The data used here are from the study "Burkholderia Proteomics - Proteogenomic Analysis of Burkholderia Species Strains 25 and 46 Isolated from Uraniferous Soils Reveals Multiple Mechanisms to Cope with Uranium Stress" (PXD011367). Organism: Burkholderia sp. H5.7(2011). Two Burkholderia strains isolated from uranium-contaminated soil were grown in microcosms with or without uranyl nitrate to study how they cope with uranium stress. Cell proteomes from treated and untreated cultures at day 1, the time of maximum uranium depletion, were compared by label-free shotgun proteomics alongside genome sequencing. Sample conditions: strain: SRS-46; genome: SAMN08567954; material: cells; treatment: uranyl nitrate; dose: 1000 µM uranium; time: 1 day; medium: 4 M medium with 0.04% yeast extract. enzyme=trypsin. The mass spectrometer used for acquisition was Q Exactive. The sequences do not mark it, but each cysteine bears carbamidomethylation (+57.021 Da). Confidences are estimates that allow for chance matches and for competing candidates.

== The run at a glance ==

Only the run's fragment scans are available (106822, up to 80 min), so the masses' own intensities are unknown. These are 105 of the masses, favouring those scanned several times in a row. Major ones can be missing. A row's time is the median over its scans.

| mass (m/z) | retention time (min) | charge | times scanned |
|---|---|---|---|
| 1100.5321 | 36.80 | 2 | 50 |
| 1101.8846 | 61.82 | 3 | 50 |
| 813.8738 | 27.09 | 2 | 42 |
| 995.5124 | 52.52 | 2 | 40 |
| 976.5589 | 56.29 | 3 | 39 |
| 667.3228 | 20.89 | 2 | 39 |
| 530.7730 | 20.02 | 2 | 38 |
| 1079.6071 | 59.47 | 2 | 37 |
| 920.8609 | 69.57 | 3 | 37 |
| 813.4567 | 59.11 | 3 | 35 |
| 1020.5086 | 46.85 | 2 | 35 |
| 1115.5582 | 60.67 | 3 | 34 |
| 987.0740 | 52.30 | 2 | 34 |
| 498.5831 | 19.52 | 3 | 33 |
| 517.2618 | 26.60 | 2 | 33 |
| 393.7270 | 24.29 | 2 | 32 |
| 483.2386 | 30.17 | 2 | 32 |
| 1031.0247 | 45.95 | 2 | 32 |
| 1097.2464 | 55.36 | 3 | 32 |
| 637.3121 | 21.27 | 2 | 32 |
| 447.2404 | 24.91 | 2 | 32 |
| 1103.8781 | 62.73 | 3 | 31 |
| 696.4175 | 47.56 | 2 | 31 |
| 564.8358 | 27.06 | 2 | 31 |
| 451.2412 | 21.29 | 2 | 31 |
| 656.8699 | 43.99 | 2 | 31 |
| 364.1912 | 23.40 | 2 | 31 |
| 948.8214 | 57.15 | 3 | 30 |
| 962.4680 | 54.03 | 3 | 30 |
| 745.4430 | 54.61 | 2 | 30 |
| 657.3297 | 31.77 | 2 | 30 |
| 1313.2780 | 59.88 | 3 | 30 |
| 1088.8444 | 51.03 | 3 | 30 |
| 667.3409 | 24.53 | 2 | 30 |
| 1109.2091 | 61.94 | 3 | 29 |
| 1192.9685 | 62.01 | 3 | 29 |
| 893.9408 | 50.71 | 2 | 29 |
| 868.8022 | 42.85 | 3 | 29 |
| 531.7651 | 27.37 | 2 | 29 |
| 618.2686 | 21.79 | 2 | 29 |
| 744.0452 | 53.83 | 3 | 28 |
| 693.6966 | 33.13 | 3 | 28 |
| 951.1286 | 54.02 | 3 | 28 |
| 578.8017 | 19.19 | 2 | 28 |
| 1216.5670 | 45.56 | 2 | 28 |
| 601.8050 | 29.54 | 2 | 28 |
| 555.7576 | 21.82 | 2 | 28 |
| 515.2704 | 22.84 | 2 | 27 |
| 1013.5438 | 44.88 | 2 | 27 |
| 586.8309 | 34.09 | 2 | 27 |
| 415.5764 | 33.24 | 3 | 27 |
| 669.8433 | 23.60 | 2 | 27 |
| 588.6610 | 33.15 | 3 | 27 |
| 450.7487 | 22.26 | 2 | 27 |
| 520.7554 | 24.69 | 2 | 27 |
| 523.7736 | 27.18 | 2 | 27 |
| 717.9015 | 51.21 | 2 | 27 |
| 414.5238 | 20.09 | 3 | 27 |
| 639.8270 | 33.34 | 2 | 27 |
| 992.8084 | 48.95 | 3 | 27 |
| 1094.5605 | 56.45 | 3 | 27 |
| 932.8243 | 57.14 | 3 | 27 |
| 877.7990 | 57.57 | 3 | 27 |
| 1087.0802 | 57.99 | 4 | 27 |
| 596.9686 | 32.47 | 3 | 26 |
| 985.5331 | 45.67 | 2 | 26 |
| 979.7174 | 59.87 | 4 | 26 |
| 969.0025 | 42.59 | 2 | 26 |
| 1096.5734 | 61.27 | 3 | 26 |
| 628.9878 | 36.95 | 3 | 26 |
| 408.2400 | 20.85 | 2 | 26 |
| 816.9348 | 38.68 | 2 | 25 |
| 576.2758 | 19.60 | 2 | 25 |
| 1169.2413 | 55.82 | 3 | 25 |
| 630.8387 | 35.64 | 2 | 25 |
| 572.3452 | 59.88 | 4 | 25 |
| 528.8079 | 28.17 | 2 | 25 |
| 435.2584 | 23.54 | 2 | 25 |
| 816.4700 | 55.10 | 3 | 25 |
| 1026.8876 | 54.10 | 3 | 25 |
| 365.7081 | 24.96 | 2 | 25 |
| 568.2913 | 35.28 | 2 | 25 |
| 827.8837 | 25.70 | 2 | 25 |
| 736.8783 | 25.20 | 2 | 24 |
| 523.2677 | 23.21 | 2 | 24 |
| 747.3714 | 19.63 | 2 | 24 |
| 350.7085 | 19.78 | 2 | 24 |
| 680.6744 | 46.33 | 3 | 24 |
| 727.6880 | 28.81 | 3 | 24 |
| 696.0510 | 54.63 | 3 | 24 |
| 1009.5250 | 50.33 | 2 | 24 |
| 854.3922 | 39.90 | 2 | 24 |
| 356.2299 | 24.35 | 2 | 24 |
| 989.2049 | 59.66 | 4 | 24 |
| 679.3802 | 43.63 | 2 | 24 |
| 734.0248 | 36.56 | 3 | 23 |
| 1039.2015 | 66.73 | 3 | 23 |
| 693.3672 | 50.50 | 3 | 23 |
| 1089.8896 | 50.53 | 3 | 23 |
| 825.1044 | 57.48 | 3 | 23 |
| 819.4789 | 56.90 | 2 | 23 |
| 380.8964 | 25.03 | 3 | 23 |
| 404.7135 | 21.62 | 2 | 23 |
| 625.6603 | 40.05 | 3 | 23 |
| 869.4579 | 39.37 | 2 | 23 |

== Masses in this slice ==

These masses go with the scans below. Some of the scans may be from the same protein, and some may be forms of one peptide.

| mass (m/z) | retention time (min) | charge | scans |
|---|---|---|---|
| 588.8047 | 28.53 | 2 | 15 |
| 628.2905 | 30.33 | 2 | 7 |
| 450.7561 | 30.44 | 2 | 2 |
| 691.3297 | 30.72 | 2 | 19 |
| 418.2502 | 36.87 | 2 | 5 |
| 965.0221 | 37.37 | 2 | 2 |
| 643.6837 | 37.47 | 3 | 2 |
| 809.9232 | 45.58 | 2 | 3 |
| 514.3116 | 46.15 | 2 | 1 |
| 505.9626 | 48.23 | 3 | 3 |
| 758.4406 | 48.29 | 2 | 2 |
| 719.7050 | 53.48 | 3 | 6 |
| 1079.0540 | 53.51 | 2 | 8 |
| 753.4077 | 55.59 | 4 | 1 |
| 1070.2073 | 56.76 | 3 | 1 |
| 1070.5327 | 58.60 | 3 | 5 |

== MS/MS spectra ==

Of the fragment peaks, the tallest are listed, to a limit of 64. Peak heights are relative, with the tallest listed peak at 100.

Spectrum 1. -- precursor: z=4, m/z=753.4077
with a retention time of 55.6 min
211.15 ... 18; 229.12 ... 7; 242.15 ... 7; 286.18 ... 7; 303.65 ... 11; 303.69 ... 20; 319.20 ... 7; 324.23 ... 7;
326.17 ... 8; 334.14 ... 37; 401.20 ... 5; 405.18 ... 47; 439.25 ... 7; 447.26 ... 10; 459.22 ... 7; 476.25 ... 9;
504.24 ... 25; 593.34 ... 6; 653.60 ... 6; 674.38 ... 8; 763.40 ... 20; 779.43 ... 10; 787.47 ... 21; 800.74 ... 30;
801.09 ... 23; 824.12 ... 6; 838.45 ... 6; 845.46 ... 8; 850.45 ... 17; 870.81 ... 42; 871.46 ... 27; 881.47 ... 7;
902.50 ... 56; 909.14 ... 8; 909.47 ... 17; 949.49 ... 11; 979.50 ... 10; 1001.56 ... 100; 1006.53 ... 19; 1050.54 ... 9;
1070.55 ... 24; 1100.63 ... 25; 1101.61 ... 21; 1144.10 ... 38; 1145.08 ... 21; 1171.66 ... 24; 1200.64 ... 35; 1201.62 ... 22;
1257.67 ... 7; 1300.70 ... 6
Fragment annotation:
593.34 y5
779.43 y6 +W
850.45 y7 +A
979.50 y8 +E
1050.54 y9 +A
949.49 y17^2
1006.53 y18^2 +N
1070.55 y19^2 +Q
1144.10 y20^2 +F
1200.64 y21^2 +L
800.74 y21^3
838.45 y22^3 +I
870.81 y23^3 +P
909.14 y24^3 +D
286.18 b3 +TAI
401.20 b4 +D
1257.67 b23-NH3^2
324.23 PIL internal
326.17 IDP internal
439.25 IDPI internal
909.47 y24^3+i
Interpretation: TAIDPILFQNVVRPMGAHAEAWLAAYR [high]

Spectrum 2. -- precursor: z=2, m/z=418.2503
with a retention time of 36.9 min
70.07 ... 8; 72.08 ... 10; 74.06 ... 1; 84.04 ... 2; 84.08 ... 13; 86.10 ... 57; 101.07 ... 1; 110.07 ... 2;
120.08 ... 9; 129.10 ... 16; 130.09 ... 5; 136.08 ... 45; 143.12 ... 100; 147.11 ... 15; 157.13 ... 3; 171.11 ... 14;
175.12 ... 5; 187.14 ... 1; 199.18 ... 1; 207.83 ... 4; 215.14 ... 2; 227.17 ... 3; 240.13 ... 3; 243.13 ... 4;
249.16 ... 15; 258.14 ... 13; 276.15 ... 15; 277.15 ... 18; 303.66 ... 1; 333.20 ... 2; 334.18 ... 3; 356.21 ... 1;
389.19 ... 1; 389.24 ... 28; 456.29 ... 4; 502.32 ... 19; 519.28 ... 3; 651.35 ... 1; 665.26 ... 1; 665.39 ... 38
Fragment annotation:
147.11 y1 +K
276.15 y2 +E
389.24 y3 +L
502.32 y4 +L
665.39 y5 +Y
333.20 y5^2
171.11 b2 +GL
334.18 b3 +Y
129.10 y1-H2O
130.09 y1-NH3
258.14 y2-H2O
143.12 a2
199.18 LL-CO internal
215.14 LE-CO internal
227.17 LL internal
243.13 LE internal
249.16 LY-CO internal
277.15 LY internal
356.21 LLE internal
519.28 YLLE internal
84.04 immonium E-H2O
84.08 immonium K-NH3
86.10 immonium L/I
136.08 immonium Y
Interpretation: GLYLLEK [very high]

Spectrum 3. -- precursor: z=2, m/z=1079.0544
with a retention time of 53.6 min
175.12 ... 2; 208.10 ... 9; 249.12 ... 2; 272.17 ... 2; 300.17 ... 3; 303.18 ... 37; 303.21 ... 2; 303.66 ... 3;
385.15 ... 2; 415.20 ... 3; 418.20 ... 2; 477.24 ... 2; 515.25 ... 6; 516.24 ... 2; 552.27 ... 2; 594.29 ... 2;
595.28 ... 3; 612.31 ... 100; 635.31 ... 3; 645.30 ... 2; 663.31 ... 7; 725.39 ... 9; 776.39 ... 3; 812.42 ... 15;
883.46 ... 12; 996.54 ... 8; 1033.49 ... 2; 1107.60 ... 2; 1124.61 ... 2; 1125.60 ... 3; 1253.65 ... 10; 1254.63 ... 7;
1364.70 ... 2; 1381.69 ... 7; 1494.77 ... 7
Fragment annotation:
175.12 y1 +R
303.18 y2 +Q
418.20 y3 +D
515.25 y4 +P
612.31 y5 +P
725.39 y6 +L
812.42 y7 +S
883.46 y8 +A
996.54 y9 +L
1124.61 y10 +Q
1253.65 y11 +E
1381.69 y12 +Q
1494.77 y13 +L
300.17 b2 +LW
415.20 b3 +D
516.24 b4 +T
663.31 b5 +F
776.39 b6 +L
1033.49 b8 +QE
594.29 y5-H2O
595.28 y5-NH3
645.30 b5-H2O
272.17 a2
249.12 TF internal
Interpretation: LWDTFLQEQLASLPPDQR [very high]

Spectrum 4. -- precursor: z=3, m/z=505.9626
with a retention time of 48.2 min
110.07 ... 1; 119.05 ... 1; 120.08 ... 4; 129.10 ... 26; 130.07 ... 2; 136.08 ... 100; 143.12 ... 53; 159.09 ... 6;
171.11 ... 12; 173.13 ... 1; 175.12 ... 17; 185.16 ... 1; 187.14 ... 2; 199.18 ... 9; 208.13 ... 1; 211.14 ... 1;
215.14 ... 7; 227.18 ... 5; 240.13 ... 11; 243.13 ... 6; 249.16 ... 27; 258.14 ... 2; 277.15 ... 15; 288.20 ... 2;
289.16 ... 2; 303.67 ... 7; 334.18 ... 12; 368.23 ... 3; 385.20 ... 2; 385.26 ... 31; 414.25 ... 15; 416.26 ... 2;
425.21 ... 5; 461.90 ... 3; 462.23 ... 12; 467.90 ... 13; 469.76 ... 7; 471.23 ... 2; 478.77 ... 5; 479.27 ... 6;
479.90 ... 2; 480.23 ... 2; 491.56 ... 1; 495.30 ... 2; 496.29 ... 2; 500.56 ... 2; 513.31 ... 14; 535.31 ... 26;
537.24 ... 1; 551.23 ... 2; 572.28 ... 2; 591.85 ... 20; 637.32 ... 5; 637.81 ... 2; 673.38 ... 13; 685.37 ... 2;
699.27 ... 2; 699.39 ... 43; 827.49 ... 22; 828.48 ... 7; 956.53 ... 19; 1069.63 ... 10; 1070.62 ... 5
Against scan 2, this peptide measures about 680.38 Da heavier. Recurring here: that scan's b2 and b3. Shifted by that mass, divided by the ion's charge: that scan's y1 to 827.49 (y6 here), y2 to 956.53 (y7 here), y5^2 to 673.38 (y10^2 here).
Fragment annotation:
175.12 y1 +R
288.20 y2 +I
385.26 y3 +P
513.31 y4 +Q
699.39 y5 +W
827.49 y6 +K
414.25 y6^2
956.53 y7 +E
478.77 y7^2
535.31 y8^2 +L
591.85 y9^2 +L
673.38 y10^2 +Y
171.11 b2 +GL
334.18 b3 +Y
368.23 y3-NH3
495.30 y4-H2O
496.29 y4-NH3
469.76 y7-H2O^2
143.12 a2
199.18 LL-CO internal
211.14 PI internal
215.14 LE-CO internal
227.18 LL internal
240.13 EK-H2O internal
243.13 LE internal
249.16 LY-CO internal
258.14 EK internal
277.15 LY internal
572.28 EKWQ internal
136.08 immonium Y
159.09 immonium W
Interpretation: GLYLLEKWQPIR [very high]

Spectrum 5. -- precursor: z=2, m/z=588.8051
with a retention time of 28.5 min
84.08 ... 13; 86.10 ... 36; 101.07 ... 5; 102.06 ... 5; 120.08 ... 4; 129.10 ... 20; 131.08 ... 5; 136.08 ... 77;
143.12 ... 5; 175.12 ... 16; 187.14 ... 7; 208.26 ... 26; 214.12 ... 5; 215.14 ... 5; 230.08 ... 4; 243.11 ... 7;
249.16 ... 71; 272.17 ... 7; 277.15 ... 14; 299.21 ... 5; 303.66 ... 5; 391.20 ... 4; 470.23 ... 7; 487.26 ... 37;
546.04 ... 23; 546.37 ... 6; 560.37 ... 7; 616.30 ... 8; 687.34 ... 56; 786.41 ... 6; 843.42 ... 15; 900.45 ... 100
Fragment annotation:
175.12 y1 +R
487.26 y4 +PSQ
616.30 y5 +E
687.34 y6 +A
786.41 y7 +V
900.45 y9 +GG
277.15 b2 +YL
391.20 b4 +GG
470.23 y4-NH3
249.16 a2
214.12 GGV internal
86.10 immonium L/I
101.07 immonium Q
102.06 immonium E
136.08 immonium Y
Interpretation: YLGGVAEPSQR [very high]

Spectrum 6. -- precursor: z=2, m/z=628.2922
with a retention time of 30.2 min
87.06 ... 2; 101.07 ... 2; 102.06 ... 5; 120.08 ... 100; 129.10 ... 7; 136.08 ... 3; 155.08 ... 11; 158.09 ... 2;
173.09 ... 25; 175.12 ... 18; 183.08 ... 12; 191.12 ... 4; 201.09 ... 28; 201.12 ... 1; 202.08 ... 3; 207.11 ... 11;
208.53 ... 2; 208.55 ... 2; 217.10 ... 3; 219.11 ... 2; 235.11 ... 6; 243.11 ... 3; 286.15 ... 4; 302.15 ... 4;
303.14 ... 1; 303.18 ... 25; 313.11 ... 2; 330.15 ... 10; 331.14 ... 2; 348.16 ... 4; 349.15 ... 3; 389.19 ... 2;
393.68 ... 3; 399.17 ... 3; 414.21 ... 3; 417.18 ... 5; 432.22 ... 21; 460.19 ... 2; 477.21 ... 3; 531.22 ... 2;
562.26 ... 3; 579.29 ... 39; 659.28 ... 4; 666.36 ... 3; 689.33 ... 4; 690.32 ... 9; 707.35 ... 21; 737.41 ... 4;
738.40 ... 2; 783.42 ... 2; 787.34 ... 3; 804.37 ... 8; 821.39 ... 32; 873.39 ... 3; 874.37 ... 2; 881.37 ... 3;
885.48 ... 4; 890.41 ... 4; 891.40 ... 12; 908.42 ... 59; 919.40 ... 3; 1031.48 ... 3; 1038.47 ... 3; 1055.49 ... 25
Fragment annotation:
175.12 y1 +R
303.18 y2 +Q
432.22 y3 +E
579.29 y4 +F
707.35 y5 +Q
821.39 y6 +N
908.42 y7 +S
1055.49 y8 +F
201.09 b2 +EA
348.16 b3 +F
158.09 y1-NH3
286.15 y2-NH3
414.21 y3-H2O
562.26 y4-NH3
689.33 y5-H2O
690.32 y5-NH3
804.37 y6-NH3
890.41 y7-H2O
891.40 y7-NH3
1038.47 y8-NH3
183.08 b2-H2O
330.15 b3-H2O
417.18 b4-H2O
531.22 b5-H2O
659.28 b6-H2O
102.06 a1
173.09 a2
191.12 AF-CO internal
202.08 SN internal
207.11 FS-CO internal
217.10 FS-H2O internal
219.11 AF internal
235.11 FS internal
243.11 NQ internal
331.14 FSN-H2O internal
349.15 FSN internal
477.21 FSNQ internal
87.06 immonium N
101.07 immonium Q
120.08 immonium F
Interpretation: EAFSNQFEQR [very high]

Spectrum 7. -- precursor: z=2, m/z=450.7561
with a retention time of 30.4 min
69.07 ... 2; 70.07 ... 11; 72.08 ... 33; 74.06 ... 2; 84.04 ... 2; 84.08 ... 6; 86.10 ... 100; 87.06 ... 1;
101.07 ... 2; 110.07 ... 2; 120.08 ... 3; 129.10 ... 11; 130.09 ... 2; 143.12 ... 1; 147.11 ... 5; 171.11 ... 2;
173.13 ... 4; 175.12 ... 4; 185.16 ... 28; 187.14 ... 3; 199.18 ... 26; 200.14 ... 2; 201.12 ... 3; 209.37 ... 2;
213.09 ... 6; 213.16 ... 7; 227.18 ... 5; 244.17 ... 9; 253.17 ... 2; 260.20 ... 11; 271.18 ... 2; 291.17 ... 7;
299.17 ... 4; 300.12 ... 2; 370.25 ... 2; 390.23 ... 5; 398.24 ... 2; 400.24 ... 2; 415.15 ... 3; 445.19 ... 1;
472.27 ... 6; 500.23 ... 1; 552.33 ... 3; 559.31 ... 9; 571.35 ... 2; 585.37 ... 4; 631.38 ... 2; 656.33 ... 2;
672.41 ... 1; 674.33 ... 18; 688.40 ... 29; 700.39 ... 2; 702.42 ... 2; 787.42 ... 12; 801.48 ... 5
Fragment annotation:
147.11 y1 +K
260.20 y2 +I
472.27 y4 +PD
559.31 y5 +S
674.33 y6 +D
787.42 y7 +L
227.18 b2 +LL
129.10 y1-H2O
130.09 y1-NH3
656.33 y6-H2O
199.18 a2
213.09 PD internal
300.12 DSP internal
415.15 DSPD internal
70.07 immonium P
84.08 immonium K-NH3
86.10 immonium L/I
Interpretation: LLDSPDIK [very high]

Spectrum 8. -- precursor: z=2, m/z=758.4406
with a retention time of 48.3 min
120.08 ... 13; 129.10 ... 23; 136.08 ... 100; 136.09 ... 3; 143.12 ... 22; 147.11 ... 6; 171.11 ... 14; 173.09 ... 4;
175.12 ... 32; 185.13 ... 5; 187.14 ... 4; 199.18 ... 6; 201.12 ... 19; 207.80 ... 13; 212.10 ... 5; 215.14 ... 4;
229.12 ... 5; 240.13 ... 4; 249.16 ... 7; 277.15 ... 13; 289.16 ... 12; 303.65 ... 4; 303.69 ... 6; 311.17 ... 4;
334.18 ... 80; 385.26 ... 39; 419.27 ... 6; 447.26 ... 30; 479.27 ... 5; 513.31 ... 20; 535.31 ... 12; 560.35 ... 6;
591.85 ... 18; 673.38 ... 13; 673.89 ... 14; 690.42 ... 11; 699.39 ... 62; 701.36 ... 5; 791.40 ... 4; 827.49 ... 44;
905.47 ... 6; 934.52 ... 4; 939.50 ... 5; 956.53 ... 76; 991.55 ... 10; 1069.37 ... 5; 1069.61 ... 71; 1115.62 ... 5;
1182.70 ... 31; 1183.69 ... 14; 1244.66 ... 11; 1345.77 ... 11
Same neutral mass as scan 4, in a different charge state and at about the same time. Recurring here: that scan's y3, y4, y5, y6, y7, y8^2, y9^2 and y10^2.
Fragment annotation:
175.12 y1 +R
385.26 y3 +PI
513.31 y4 +Q
699.39 y5 +W
827.49 y6 +K
956.53 y7 +E
1069.61 y8 +L
535.31 y8^2
1182.70 y9 +L
591.85 y9^2
1345.77 y10 +Y
673.38 y10^2
171.11 b2 +GL
334.18 b3 +Y
447.26 b4 +L
560.35 b5 +L
939.50 y7-NH3
143.12 a2
419.27 a4
249.16 LY-CO internal
277.15 LY internal
136.08 immonium Y
673.89 y10^2+i
Interpretation: GLYLLEKWQPIR [very high]

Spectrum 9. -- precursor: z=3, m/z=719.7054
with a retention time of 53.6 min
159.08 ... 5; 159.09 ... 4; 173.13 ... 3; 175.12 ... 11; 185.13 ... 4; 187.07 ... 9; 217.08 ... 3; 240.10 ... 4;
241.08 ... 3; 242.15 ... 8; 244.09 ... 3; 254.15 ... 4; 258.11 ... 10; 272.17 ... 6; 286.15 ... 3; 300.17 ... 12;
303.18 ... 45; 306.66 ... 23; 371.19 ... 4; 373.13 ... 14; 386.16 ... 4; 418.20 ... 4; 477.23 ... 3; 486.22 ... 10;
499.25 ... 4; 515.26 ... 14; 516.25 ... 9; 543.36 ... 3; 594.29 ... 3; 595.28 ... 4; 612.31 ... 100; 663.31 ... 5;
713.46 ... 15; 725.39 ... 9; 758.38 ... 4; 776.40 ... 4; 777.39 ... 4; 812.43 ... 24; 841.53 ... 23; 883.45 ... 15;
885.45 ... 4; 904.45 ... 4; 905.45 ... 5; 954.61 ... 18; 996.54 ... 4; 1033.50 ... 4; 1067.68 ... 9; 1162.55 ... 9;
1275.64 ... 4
The same neutral mass as scan 3, at another charge and at about the same time. Recurring here: scan 3's y2, y3, y4, y5, y6, y7, y8 and y9.
Fragment annotation:
175.12 y1 +R
303.18 y2 +Q
418.20 y3 +D
515.26 y4 +P
612.31 y5 +P
306.66 y5^2
725.39 y6 +L
812.43 y7 +S
883.45 y8 +A
996.54 y9 +L
300.17 b2 +LW
516.25 b4 +DT
663.31 b5 +F
776.40 b6 +L
904.45 b7 +Q
1033.50 b8 +E
286.15 y2-NH3
594.29 y5-H2O
595.28 y5-NH3
758.38 b6-H2O
272.17 a2
159.08 AS internal
185.13 LA internal
217.08 DT internal
240.10 QE-H2O internal
242.15 LQ internal
244.09 DQ internal
258.11 QE internal
371.19 LQE internal
386.16 QEQ internal
477.23 DTFL internal
499.25 LQEQ internal
159.09 immonium W
Interpretation: LWDTFLQEQLASLPPDQR [very high]

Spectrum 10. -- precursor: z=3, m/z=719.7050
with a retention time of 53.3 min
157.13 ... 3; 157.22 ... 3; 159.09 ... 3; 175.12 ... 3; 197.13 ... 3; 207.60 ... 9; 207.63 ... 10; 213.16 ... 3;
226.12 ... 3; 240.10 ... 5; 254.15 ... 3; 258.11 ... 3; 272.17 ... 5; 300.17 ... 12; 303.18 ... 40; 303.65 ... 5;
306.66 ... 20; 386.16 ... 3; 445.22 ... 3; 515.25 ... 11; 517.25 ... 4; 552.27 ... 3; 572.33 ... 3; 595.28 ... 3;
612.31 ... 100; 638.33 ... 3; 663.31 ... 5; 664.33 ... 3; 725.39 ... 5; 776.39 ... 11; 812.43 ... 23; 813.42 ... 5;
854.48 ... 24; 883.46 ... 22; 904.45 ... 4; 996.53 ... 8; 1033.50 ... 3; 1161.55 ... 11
The same neutral mass as scan 3, at another charge and at about the same time. Shared peaks include scan 3's y1, y2, y4, y5, y6, y7, y8 and y9.
Fragment annotation:
175.12 y1 +R
303.18 y2 +Q
515.25 y4 +PD
612.31 y5 +P
306.66 y5^2
725.39 y6 +L
812.43 y7 +S
883.46 y8 +A
996.53 y9 +L
300.17 b2 +LW
663.31 b5 +DTF
776.39 b6 +L
904.45 b7 +Q
1033.50 b8 +E
1161.55 b9 +Q
595.28 y5-NH3
272.17 a2
240.10 QE-H2O internal
258.11 QE internal
386.16 QEQ internal
159.09 immonium W
Interpretation: LWDTFLQEQLASLPPDQR [very high]

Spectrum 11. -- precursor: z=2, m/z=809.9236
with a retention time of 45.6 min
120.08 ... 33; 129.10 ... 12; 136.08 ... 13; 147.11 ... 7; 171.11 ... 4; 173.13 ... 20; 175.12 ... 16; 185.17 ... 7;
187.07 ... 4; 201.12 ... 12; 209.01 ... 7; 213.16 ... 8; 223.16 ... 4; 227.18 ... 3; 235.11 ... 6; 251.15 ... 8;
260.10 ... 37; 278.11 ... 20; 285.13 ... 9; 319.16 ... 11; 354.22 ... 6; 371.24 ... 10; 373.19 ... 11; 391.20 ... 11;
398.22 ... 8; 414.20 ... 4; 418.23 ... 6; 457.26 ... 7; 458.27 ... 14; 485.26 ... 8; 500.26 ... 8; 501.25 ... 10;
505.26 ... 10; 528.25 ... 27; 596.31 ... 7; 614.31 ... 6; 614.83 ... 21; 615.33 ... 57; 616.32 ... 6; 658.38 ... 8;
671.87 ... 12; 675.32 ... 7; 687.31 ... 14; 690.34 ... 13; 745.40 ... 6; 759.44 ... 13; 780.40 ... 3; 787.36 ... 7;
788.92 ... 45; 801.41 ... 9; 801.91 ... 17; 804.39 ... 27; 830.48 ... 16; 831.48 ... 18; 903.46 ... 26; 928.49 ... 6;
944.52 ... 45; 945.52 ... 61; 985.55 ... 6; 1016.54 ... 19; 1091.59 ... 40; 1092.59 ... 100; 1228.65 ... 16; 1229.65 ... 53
Fragment annotation: none
Interpretation: not identified

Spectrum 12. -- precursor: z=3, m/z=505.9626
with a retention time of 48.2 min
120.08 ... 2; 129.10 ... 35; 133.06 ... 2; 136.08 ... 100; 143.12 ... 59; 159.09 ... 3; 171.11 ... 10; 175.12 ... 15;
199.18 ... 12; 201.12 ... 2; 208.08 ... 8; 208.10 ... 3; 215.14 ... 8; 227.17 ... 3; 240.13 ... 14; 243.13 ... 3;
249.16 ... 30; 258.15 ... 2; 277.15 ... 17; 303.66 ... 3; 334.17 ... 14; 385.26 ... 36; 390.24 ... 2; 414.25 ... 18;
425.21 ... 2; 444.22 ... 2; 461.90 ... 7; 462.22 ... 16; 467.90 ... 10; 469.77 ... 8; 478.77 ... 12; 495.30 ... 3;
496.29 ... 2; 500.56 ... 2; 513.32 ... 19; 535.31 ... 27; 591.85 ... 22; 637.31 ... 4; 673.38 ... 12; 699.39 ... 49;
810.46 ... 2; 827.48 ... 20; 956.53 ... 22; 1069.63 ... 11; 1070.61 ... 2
The same precursor as scan 4 and at about the same time. Shared peaks include that scan's y5, y6, y6^2, y7, y7^2, y8^2, y9^2 and y10^2.
Fragment annotation:
175.12 y1 +R
385.26 y3 +PI
513.32 y4 +Q
699.39 y5 +W
827.48 y6 +K
414.25 y6^2
956.53 y7 +E
478.77 y7^2
535.31 y8^2 +L
591.85 y9^2 +L
673.38 y10^2 +Y
171.11 b2 +GL
334.17 b3 +Y
495.30 y4-H2O
810.46 y6-NH3
469.77 y7-H2O^2
143.12 a2
199.18 LL-CO internal
215.14 LE-CO internal
227.17 LL internal
240.13 EK-H2O internal
243.13 LE internal
249.16 LY-CO internal
258.15 EK internal
277.15 LY internal
390.24 LYL internal
444.22 EKW internal
136.08 immonium Y
159.09 immonium W
Interpretation: GLYLLEKWQPIR [very high]

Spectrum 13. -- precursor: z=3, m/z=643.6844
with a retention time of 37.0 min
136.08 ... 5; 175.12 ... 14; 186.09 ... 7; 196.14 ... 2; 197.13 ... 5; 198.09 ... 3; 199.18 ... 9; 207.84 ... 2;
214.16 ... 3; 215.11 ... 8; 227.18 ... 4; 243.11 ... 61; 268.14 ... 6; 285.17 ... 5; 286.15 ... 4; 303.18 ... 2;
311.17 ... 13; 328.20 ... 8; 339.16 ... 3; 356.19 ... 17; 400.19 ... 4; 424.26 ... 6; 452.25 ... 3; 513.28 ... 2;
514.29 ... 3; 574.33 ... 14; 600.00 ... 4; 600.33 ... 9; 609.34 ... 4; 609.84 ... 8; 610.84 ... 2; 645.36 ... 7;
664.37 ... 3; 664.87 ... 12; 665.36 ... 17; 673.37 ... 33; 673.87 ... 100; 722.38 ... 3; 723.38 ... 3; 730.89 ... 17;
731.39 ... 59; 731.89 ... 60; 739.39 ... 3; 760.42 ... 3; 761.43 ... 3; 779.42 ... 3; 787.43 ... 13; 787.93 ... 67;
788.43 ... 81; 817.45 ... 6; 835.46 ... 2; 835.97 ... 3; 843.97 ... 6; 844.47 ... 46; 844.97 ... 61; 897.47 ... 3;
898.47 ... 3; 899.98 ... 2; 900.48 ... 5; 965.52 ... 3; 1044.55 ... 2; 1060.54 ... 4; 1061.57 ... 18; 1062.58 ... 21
Fragment annotation:
175.12 y1 +R
303.18 y2 +Q
574.33 y5 +GTI
817.45 y8 +GSV
1061.57 y10 +PF
609.34 y11^2 +R
673.37 y12^2 +Q
730.89 y13^2 +D
787.43 y14^2 +I
843.97 y15^2 +L
243.11 b3 +GGQ
356.19 b4 +L
965.52 b9
285.17 y2-H2O
286.15 y2-NH3
328.20 y6-H2O^2
1044.55 y10-NH3
600.33 y11-H2O^2
664.37 y12-H2O^2
664.87 y12-NH3^2
835.46 y15-NH3^2
339.16 b4-NH3
452.25 b5-NH3
215.11 a3
513.28 IDQR internal
665.36 y12-NH3^2+i
1062.58 y10+i
Interpretation: GGQLIDQRPFGSVGTIQR [very high]

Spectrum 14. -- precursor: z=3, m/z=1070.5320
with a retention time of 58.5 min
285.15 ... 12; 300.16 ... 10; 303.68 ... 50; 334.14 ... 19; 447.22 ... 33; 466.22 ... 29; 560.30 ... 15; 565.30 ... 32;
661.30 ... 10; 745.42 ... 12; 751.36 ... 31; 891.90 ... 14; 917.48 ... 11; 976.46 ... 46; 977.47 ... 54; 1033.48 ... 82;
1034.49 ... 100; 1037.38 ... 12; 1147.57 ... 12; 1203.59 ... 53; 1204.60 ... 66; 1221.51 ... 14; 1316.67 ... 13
Fragment annotation:
466.22 y4
565.30 y5 +V
751.36 y7 +GE
976.46 y9 +PQ
1033.48 y10 +G
1203.59 y12 +GL
1316.67 y13 +L
334.14 b3 +FGE
447.22 b4 +L
560.30 b5 +L
745.42 b7 +GK
977.47 y9+i
1034.49 y10+i
1204.60 y12+i
Interpretation: FGELLGKPN(+0.98)GGGDAGFFDLLGLGPQGEVGFDK [moderate] or FGELLGKPNGGGDAGFFDLLGLGPQGEVGFDK as its M+1 isotope [very low]

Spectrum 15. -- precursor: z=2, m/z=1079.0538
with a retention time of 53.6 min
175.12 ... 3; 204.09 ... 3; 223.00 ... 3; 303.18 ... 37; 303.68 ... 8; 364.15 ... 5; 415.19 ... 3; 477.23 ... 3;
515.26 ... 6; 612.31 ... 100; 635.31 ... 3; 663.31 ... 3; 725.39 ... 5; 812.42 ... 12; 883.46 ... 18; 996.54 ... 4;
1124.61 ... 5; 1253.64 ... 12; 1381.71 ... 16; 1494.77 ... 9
The same neutral mass as scan 10, in a different charge state and at about the same time. The peaks in common include that scan's y1, y2, y4, y5, y6, y7, y8 and y9.
Fragment annotation:
175.12 y1 +R
303.18 y2 +Q
515.26 y4 +PD
612.31 y5 +P
725.39 y6 +L
812.42 y7 +S
883.46 y8 +A
996.54 y9 +L
1124.61 y10 +Q
1253.64 y11 +E
1381.71 y12 +Q
1494.77 y13 +L
415.19 b3 +LWD
663.31 b5 +TF
364.15 DTF internal
477.23 DTFL internal
Interpretation: LWDTFLQEQLASLPPDQR [very high]

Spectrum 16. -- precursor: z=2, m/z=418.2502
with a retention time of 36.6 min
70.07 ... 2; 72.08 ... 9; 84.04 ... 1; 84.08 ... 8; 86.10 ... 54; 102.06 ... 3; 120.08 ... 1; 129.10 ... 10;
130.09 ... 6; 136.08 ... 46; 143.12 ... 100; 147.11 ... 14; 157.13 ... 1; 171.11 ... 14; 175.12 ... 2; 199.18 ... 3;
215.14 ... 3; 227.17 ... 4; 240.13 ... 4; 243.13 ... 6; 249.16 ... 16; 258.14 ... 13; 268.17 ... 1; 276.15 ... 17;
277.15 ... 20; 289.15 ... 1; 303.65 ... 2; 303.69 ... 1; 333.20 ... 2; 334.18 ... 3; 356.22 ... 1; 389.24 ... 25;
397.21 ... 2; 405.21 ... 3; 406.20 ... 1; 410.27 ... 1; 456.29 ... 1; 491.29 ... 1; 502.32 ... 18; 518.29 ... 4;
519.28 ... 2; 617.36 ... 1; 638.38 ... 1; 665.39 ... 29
The same precursor as scan 2 and at about the same time. Shared peaks include scan 2's b2, b3, y1, y2, y3, y4, y5 and y5^2.
Fragment annotation:
147.11 y1 +K
276.15 y2 +E
389.24 y3 +L
502.32 y4 +L
665.39 y5 +Y
333.20 y5^2
171.11 b2 +GL
334.18 b3 +Y
129.10 y1-H2O
130.09 y1-NH3
258.14 y2-H2O
143.12 a2
199.18 LL-CO internal
215.14 LE-CO internal
227.17 LL internal
243.13 LE internal
249.16 LY-CO internal
277.15 LY internal
356.22 LLE internal
519.28 YLLE internal
84.04 immonium E-H2O
84.08 immonium K-NH3
86.10 immonium L/I
102.06 immonium E
136.08 immonium Y
Interpretation: GLYLLEK [very high]
Probably mixed in: KLPAVEVLETR [z=3] - y1 175.12, y3 405.21, b4 410.27, y4 518.29, y5 617.36, b6 638.38

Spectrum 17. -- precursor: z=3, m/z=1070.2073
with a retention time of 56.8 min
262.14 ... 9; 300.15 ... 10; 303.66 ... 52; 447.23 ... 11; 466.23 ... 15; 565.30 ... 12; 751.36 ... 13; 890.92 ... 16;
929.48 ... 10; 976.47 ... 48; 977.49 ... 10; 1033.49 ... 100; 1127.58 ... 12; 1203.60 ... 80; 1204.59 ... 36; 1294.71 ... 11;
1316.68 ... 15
Fragment annotation:
262.14 y2 +DK
466.23 y4 +GF
565.30 y5 +V
751.36 y7 +GE
976.47 y9 +PQ
1033.49 y10 +G
1203.60 y12 +GL
1316.68 y13 +L
447.23 b4
1127.58 b12
300.15 GEL internal
Interpretation: FGELLGKPNGGGDAGFFDLLGLGPQGEVGFDK [high]

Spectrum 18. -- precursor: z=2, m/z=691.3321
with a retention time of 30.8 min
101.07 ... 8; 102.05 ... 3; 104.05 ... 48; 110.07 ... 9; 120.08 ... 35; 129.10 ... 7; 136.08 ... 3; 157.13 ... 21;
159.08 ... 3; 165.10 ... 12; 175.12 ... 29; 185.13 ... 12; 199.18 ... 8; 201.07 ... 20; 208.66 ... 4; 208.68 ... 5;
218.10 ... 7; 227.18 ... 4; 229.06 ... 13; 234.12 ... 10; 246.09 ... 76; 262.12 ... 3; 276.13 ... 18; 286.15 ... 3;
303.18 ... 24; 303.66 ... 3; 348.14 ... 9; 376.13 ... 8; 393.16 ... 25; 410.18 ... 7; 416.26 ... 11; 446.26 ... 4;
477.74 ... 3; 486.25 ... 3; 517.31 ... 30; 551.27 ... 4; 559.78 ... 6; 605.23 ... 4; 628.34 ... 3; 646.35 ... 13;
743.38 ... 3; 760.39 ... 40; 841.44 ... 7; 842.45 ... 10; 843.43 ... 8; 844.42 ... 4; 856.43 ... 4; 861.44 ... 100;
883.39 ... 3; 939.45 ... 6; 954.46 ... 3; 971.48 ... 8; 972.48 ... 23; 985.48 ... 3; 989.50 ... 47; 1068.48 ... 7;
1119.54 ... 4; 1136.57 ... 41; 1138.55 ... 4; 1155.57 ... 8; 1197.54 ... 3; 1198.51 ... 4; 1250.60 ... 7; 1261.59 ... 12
Fragment annotation:
175.12 y1 +R
303.18 y2 +Q
416.26 y3 +I
517.31 y4 +T
646.35 y5 +E
760.39 y6 +N
861.44 y7 +T
989.50 y8 +Q
1136.57 y9 +F
1250.60 y10 +N
246.09 b2 +MN
393.16 b3 +F
286.15 y2-NH3
628.34 y5-H2O
743.38 y6-NH3
843.43 y7-H2O
844.42 y7-NH3
971.48 y8-H2O
972.48 y8-NH3
486.25 y8-H2O^2
1119.54 y9-NH3
559.78 y9-H2O^2
229.06 b2-NH3
376.13 b3-NH3
218.10 a2
234.12 NF-CO internal
262.12 NF internal
276.13 FQ internal
101.07 immonium Q
102.05 immonium E
104.05 immonium M
120.08 immonium F
Interpretation: MNFQTNETIQR [very high]

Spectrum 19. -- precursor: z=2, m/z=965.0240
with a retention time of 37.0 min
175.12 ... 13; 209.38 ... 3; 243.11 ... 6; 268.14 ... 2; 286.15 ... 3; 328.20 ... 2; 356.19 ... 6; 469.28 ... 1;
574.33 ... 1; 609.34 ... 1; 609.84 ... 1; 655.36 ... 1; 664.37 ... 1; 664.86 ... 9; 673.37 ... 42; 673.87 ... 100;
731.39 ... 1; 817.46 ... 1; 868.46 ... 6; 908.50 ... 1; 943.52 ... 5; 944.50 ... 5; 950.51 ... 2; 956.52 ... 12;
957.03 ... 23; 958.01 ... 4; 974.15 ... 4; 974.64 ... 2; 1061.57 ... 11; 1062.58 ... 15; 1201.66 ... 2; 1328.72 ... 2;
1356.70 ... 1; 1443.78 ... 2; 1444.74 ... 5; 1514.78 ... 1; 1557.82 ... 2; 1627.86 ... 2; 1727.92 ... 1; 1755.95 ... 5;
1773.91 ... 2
The same neutral mass as scan 13, at another charge and at about the same time. The peaks in common include scan 13's b3, b4, y1, y5, y8, y10, y11^2 and y12^2.
Fragment annotation:
175.12 y1 +R
574.33 y5
817.46 y8 +GSV
1061.57 y10 +PF
609.34 y11^2 +R
673.37 y12^2 +Q
243.11 b3 +GGQ
356.19 b4 +L
469.28 b5 +I
868.46 b8 +DQR
286.15 y2-NH3
328.20 a4
609.84 y11^2+i
Interpretation: GGQLIDQRPFGSVGTIQR [very high]

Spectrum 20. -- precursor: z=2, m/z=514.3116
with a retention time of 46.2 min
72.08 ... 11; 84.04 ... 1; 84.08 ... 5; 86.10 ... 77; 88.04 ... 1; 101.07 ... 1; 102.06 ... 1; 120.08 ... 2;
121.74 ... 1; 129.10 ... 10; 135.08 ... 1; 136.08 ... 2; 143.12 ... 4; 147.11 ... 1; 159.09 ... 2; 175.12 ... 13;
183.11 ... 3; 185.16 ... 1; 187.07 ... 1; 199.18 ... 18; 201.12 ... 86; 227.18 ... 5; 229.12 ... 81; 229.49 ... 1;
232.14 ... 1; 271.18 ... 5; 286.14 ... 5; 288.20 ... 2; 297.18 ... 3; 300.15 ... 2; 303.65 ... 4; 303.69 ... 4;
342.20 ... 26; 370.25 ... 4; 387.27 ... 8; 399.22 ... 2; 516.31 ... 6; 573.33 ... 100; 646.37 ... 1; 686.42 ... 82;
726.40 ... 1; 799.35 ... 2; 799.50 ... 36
Fragment annotation:
175.12 y1 +R
288.20 y2 +I
387.27 y3 +V
516.31 y4 +E
573.33 y5 +G
686.42 y6 +I
799.50 y7 +L
229.12 b2 +DL
342.20 b3 +L
271.18 y2-NH3
370.25 y3-NH3
88.04 a1
201.12 a2
187.07 GE internal
199.18 LL-CO internal
227.18 LL internal
286.14 GEV internal
300.15 IGE internal
399.22 IGEV internal
72.08 immonium V
84.04 immonium E-H2O
86.10 immonium L/I
102.06 immonium E
Interpretation: DLLIGEVIR [very high]

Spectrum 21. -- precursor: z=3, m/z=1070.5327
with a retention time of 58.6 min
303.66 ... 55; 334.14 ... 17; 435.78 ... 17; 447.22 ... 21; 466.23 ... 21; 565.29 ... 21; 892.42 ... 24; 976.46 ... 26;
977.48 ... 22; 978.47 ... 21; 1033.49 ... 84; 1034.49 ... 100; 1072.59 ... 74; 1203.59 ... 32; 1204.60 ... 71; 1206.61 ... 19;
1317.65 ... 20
Against scan 17, this peptide measures about 0.98 Da heavier. The peaks in common include scan 17's b4, y4, y5, y9, y10 and y12.
Fragment annotation:
466.23 y4
565.29 y5 +V
976.46 y9
1033.49 y10 +G
1203.59 y12 +GL
334.14 b3 +FGE
447.22 b4 +L
1034.49 y10+i
Interpretation: FGELLGKPN(+0.98)GGGDAGFFDLLGLGPQGEVGFDK [low] or FGELLGKPNGGGDAGFFDLLGLGPQGEVGFDK as its M+1 isotope [very low]

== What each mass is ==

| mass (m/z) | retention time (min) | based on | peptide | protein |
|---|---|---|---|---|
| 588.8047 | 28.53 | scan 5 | YLGGVAEPSQR | Uncharacterized protein (A0A1B4PSI0) |
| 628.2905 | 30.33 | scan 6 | EAFSNQFEQR | Uncharacterized protein (A0A1B4PSI0) |
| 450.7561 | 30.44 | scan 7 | LLDSPDIK | Uncharacterized protein (A0A1B4PSI0) |
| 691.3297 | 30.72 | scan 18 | MNFQTNETIQR | Uncharacterized protein (A0A1B4PSI0) |
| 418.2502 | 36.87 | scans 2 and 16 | GLYLLEK | Uncharacterized protein (A0A1B4PSI0) |
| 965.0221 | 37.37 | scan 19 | GGQLIDQRPFGSVGTIQR | Uncharacterized protein (A0A1B4PSI0) |
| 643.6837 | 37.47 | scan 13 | GGQLIDQRPFGSVGTIQR | Uncharacterized protein (A0A1B4PSI0) |
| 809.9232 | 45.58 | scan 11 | not assigned | - |
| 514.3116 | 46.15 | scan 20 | DLLIGEVIR | Uncharacterized protein (A0A1B4PSI0) |
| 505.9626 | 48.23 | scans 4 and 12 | GLYLLEKWQPIR | Uncharacterized protein (A0A1B4PSI0) |
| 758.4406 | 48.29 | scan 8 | GLYLLEKWQPIR | Uncharacterized protein (A0A1B4PSI0) |
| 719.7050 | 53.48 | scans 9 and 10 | LWDTFLQEQLASLPPDQR | Uncharacterized protein (A0A1B4PSI0) |
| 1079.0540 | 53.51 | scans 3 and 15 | LWDTFLQEQLASLPPDQR | Uncharacterized protein (A0A1B4PSI0) |
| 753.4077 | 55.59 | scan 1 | TAIDPILFQNVVRPMGAHAEAWLAAYR | Uncharacterized protein (A0A1B4PSI0) |
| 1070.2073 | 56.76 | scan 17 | FGELLGKPNGGGDAGFFDLLGLGPQGEVGFDK | Uncharacterized protein (A0A1B4PSI0) |
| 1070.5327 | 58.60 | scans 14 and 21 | FGELLGKPN(+0.98)GGGDAGFFDLLGLGPQGEVGFDK (modification uncertain) | Uncharacterized protein (A0A1B4PSI0) |

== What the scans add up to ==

- Scans 1, 2, 3, 4, 5, 6, 7, 8, 9, 10, 12, 13, 14, 15, 16, 17, 18, 19 and 20: 11 peptides of Uncharacterized protein (WT26_13315, A0A1B4PSI0, Burkholderia cepacia). These scans cover residues 1-71, 133-144, 192-218, 252-259, 278-288 and 309-335 of its 362 residues. Scan 21 may belong here too.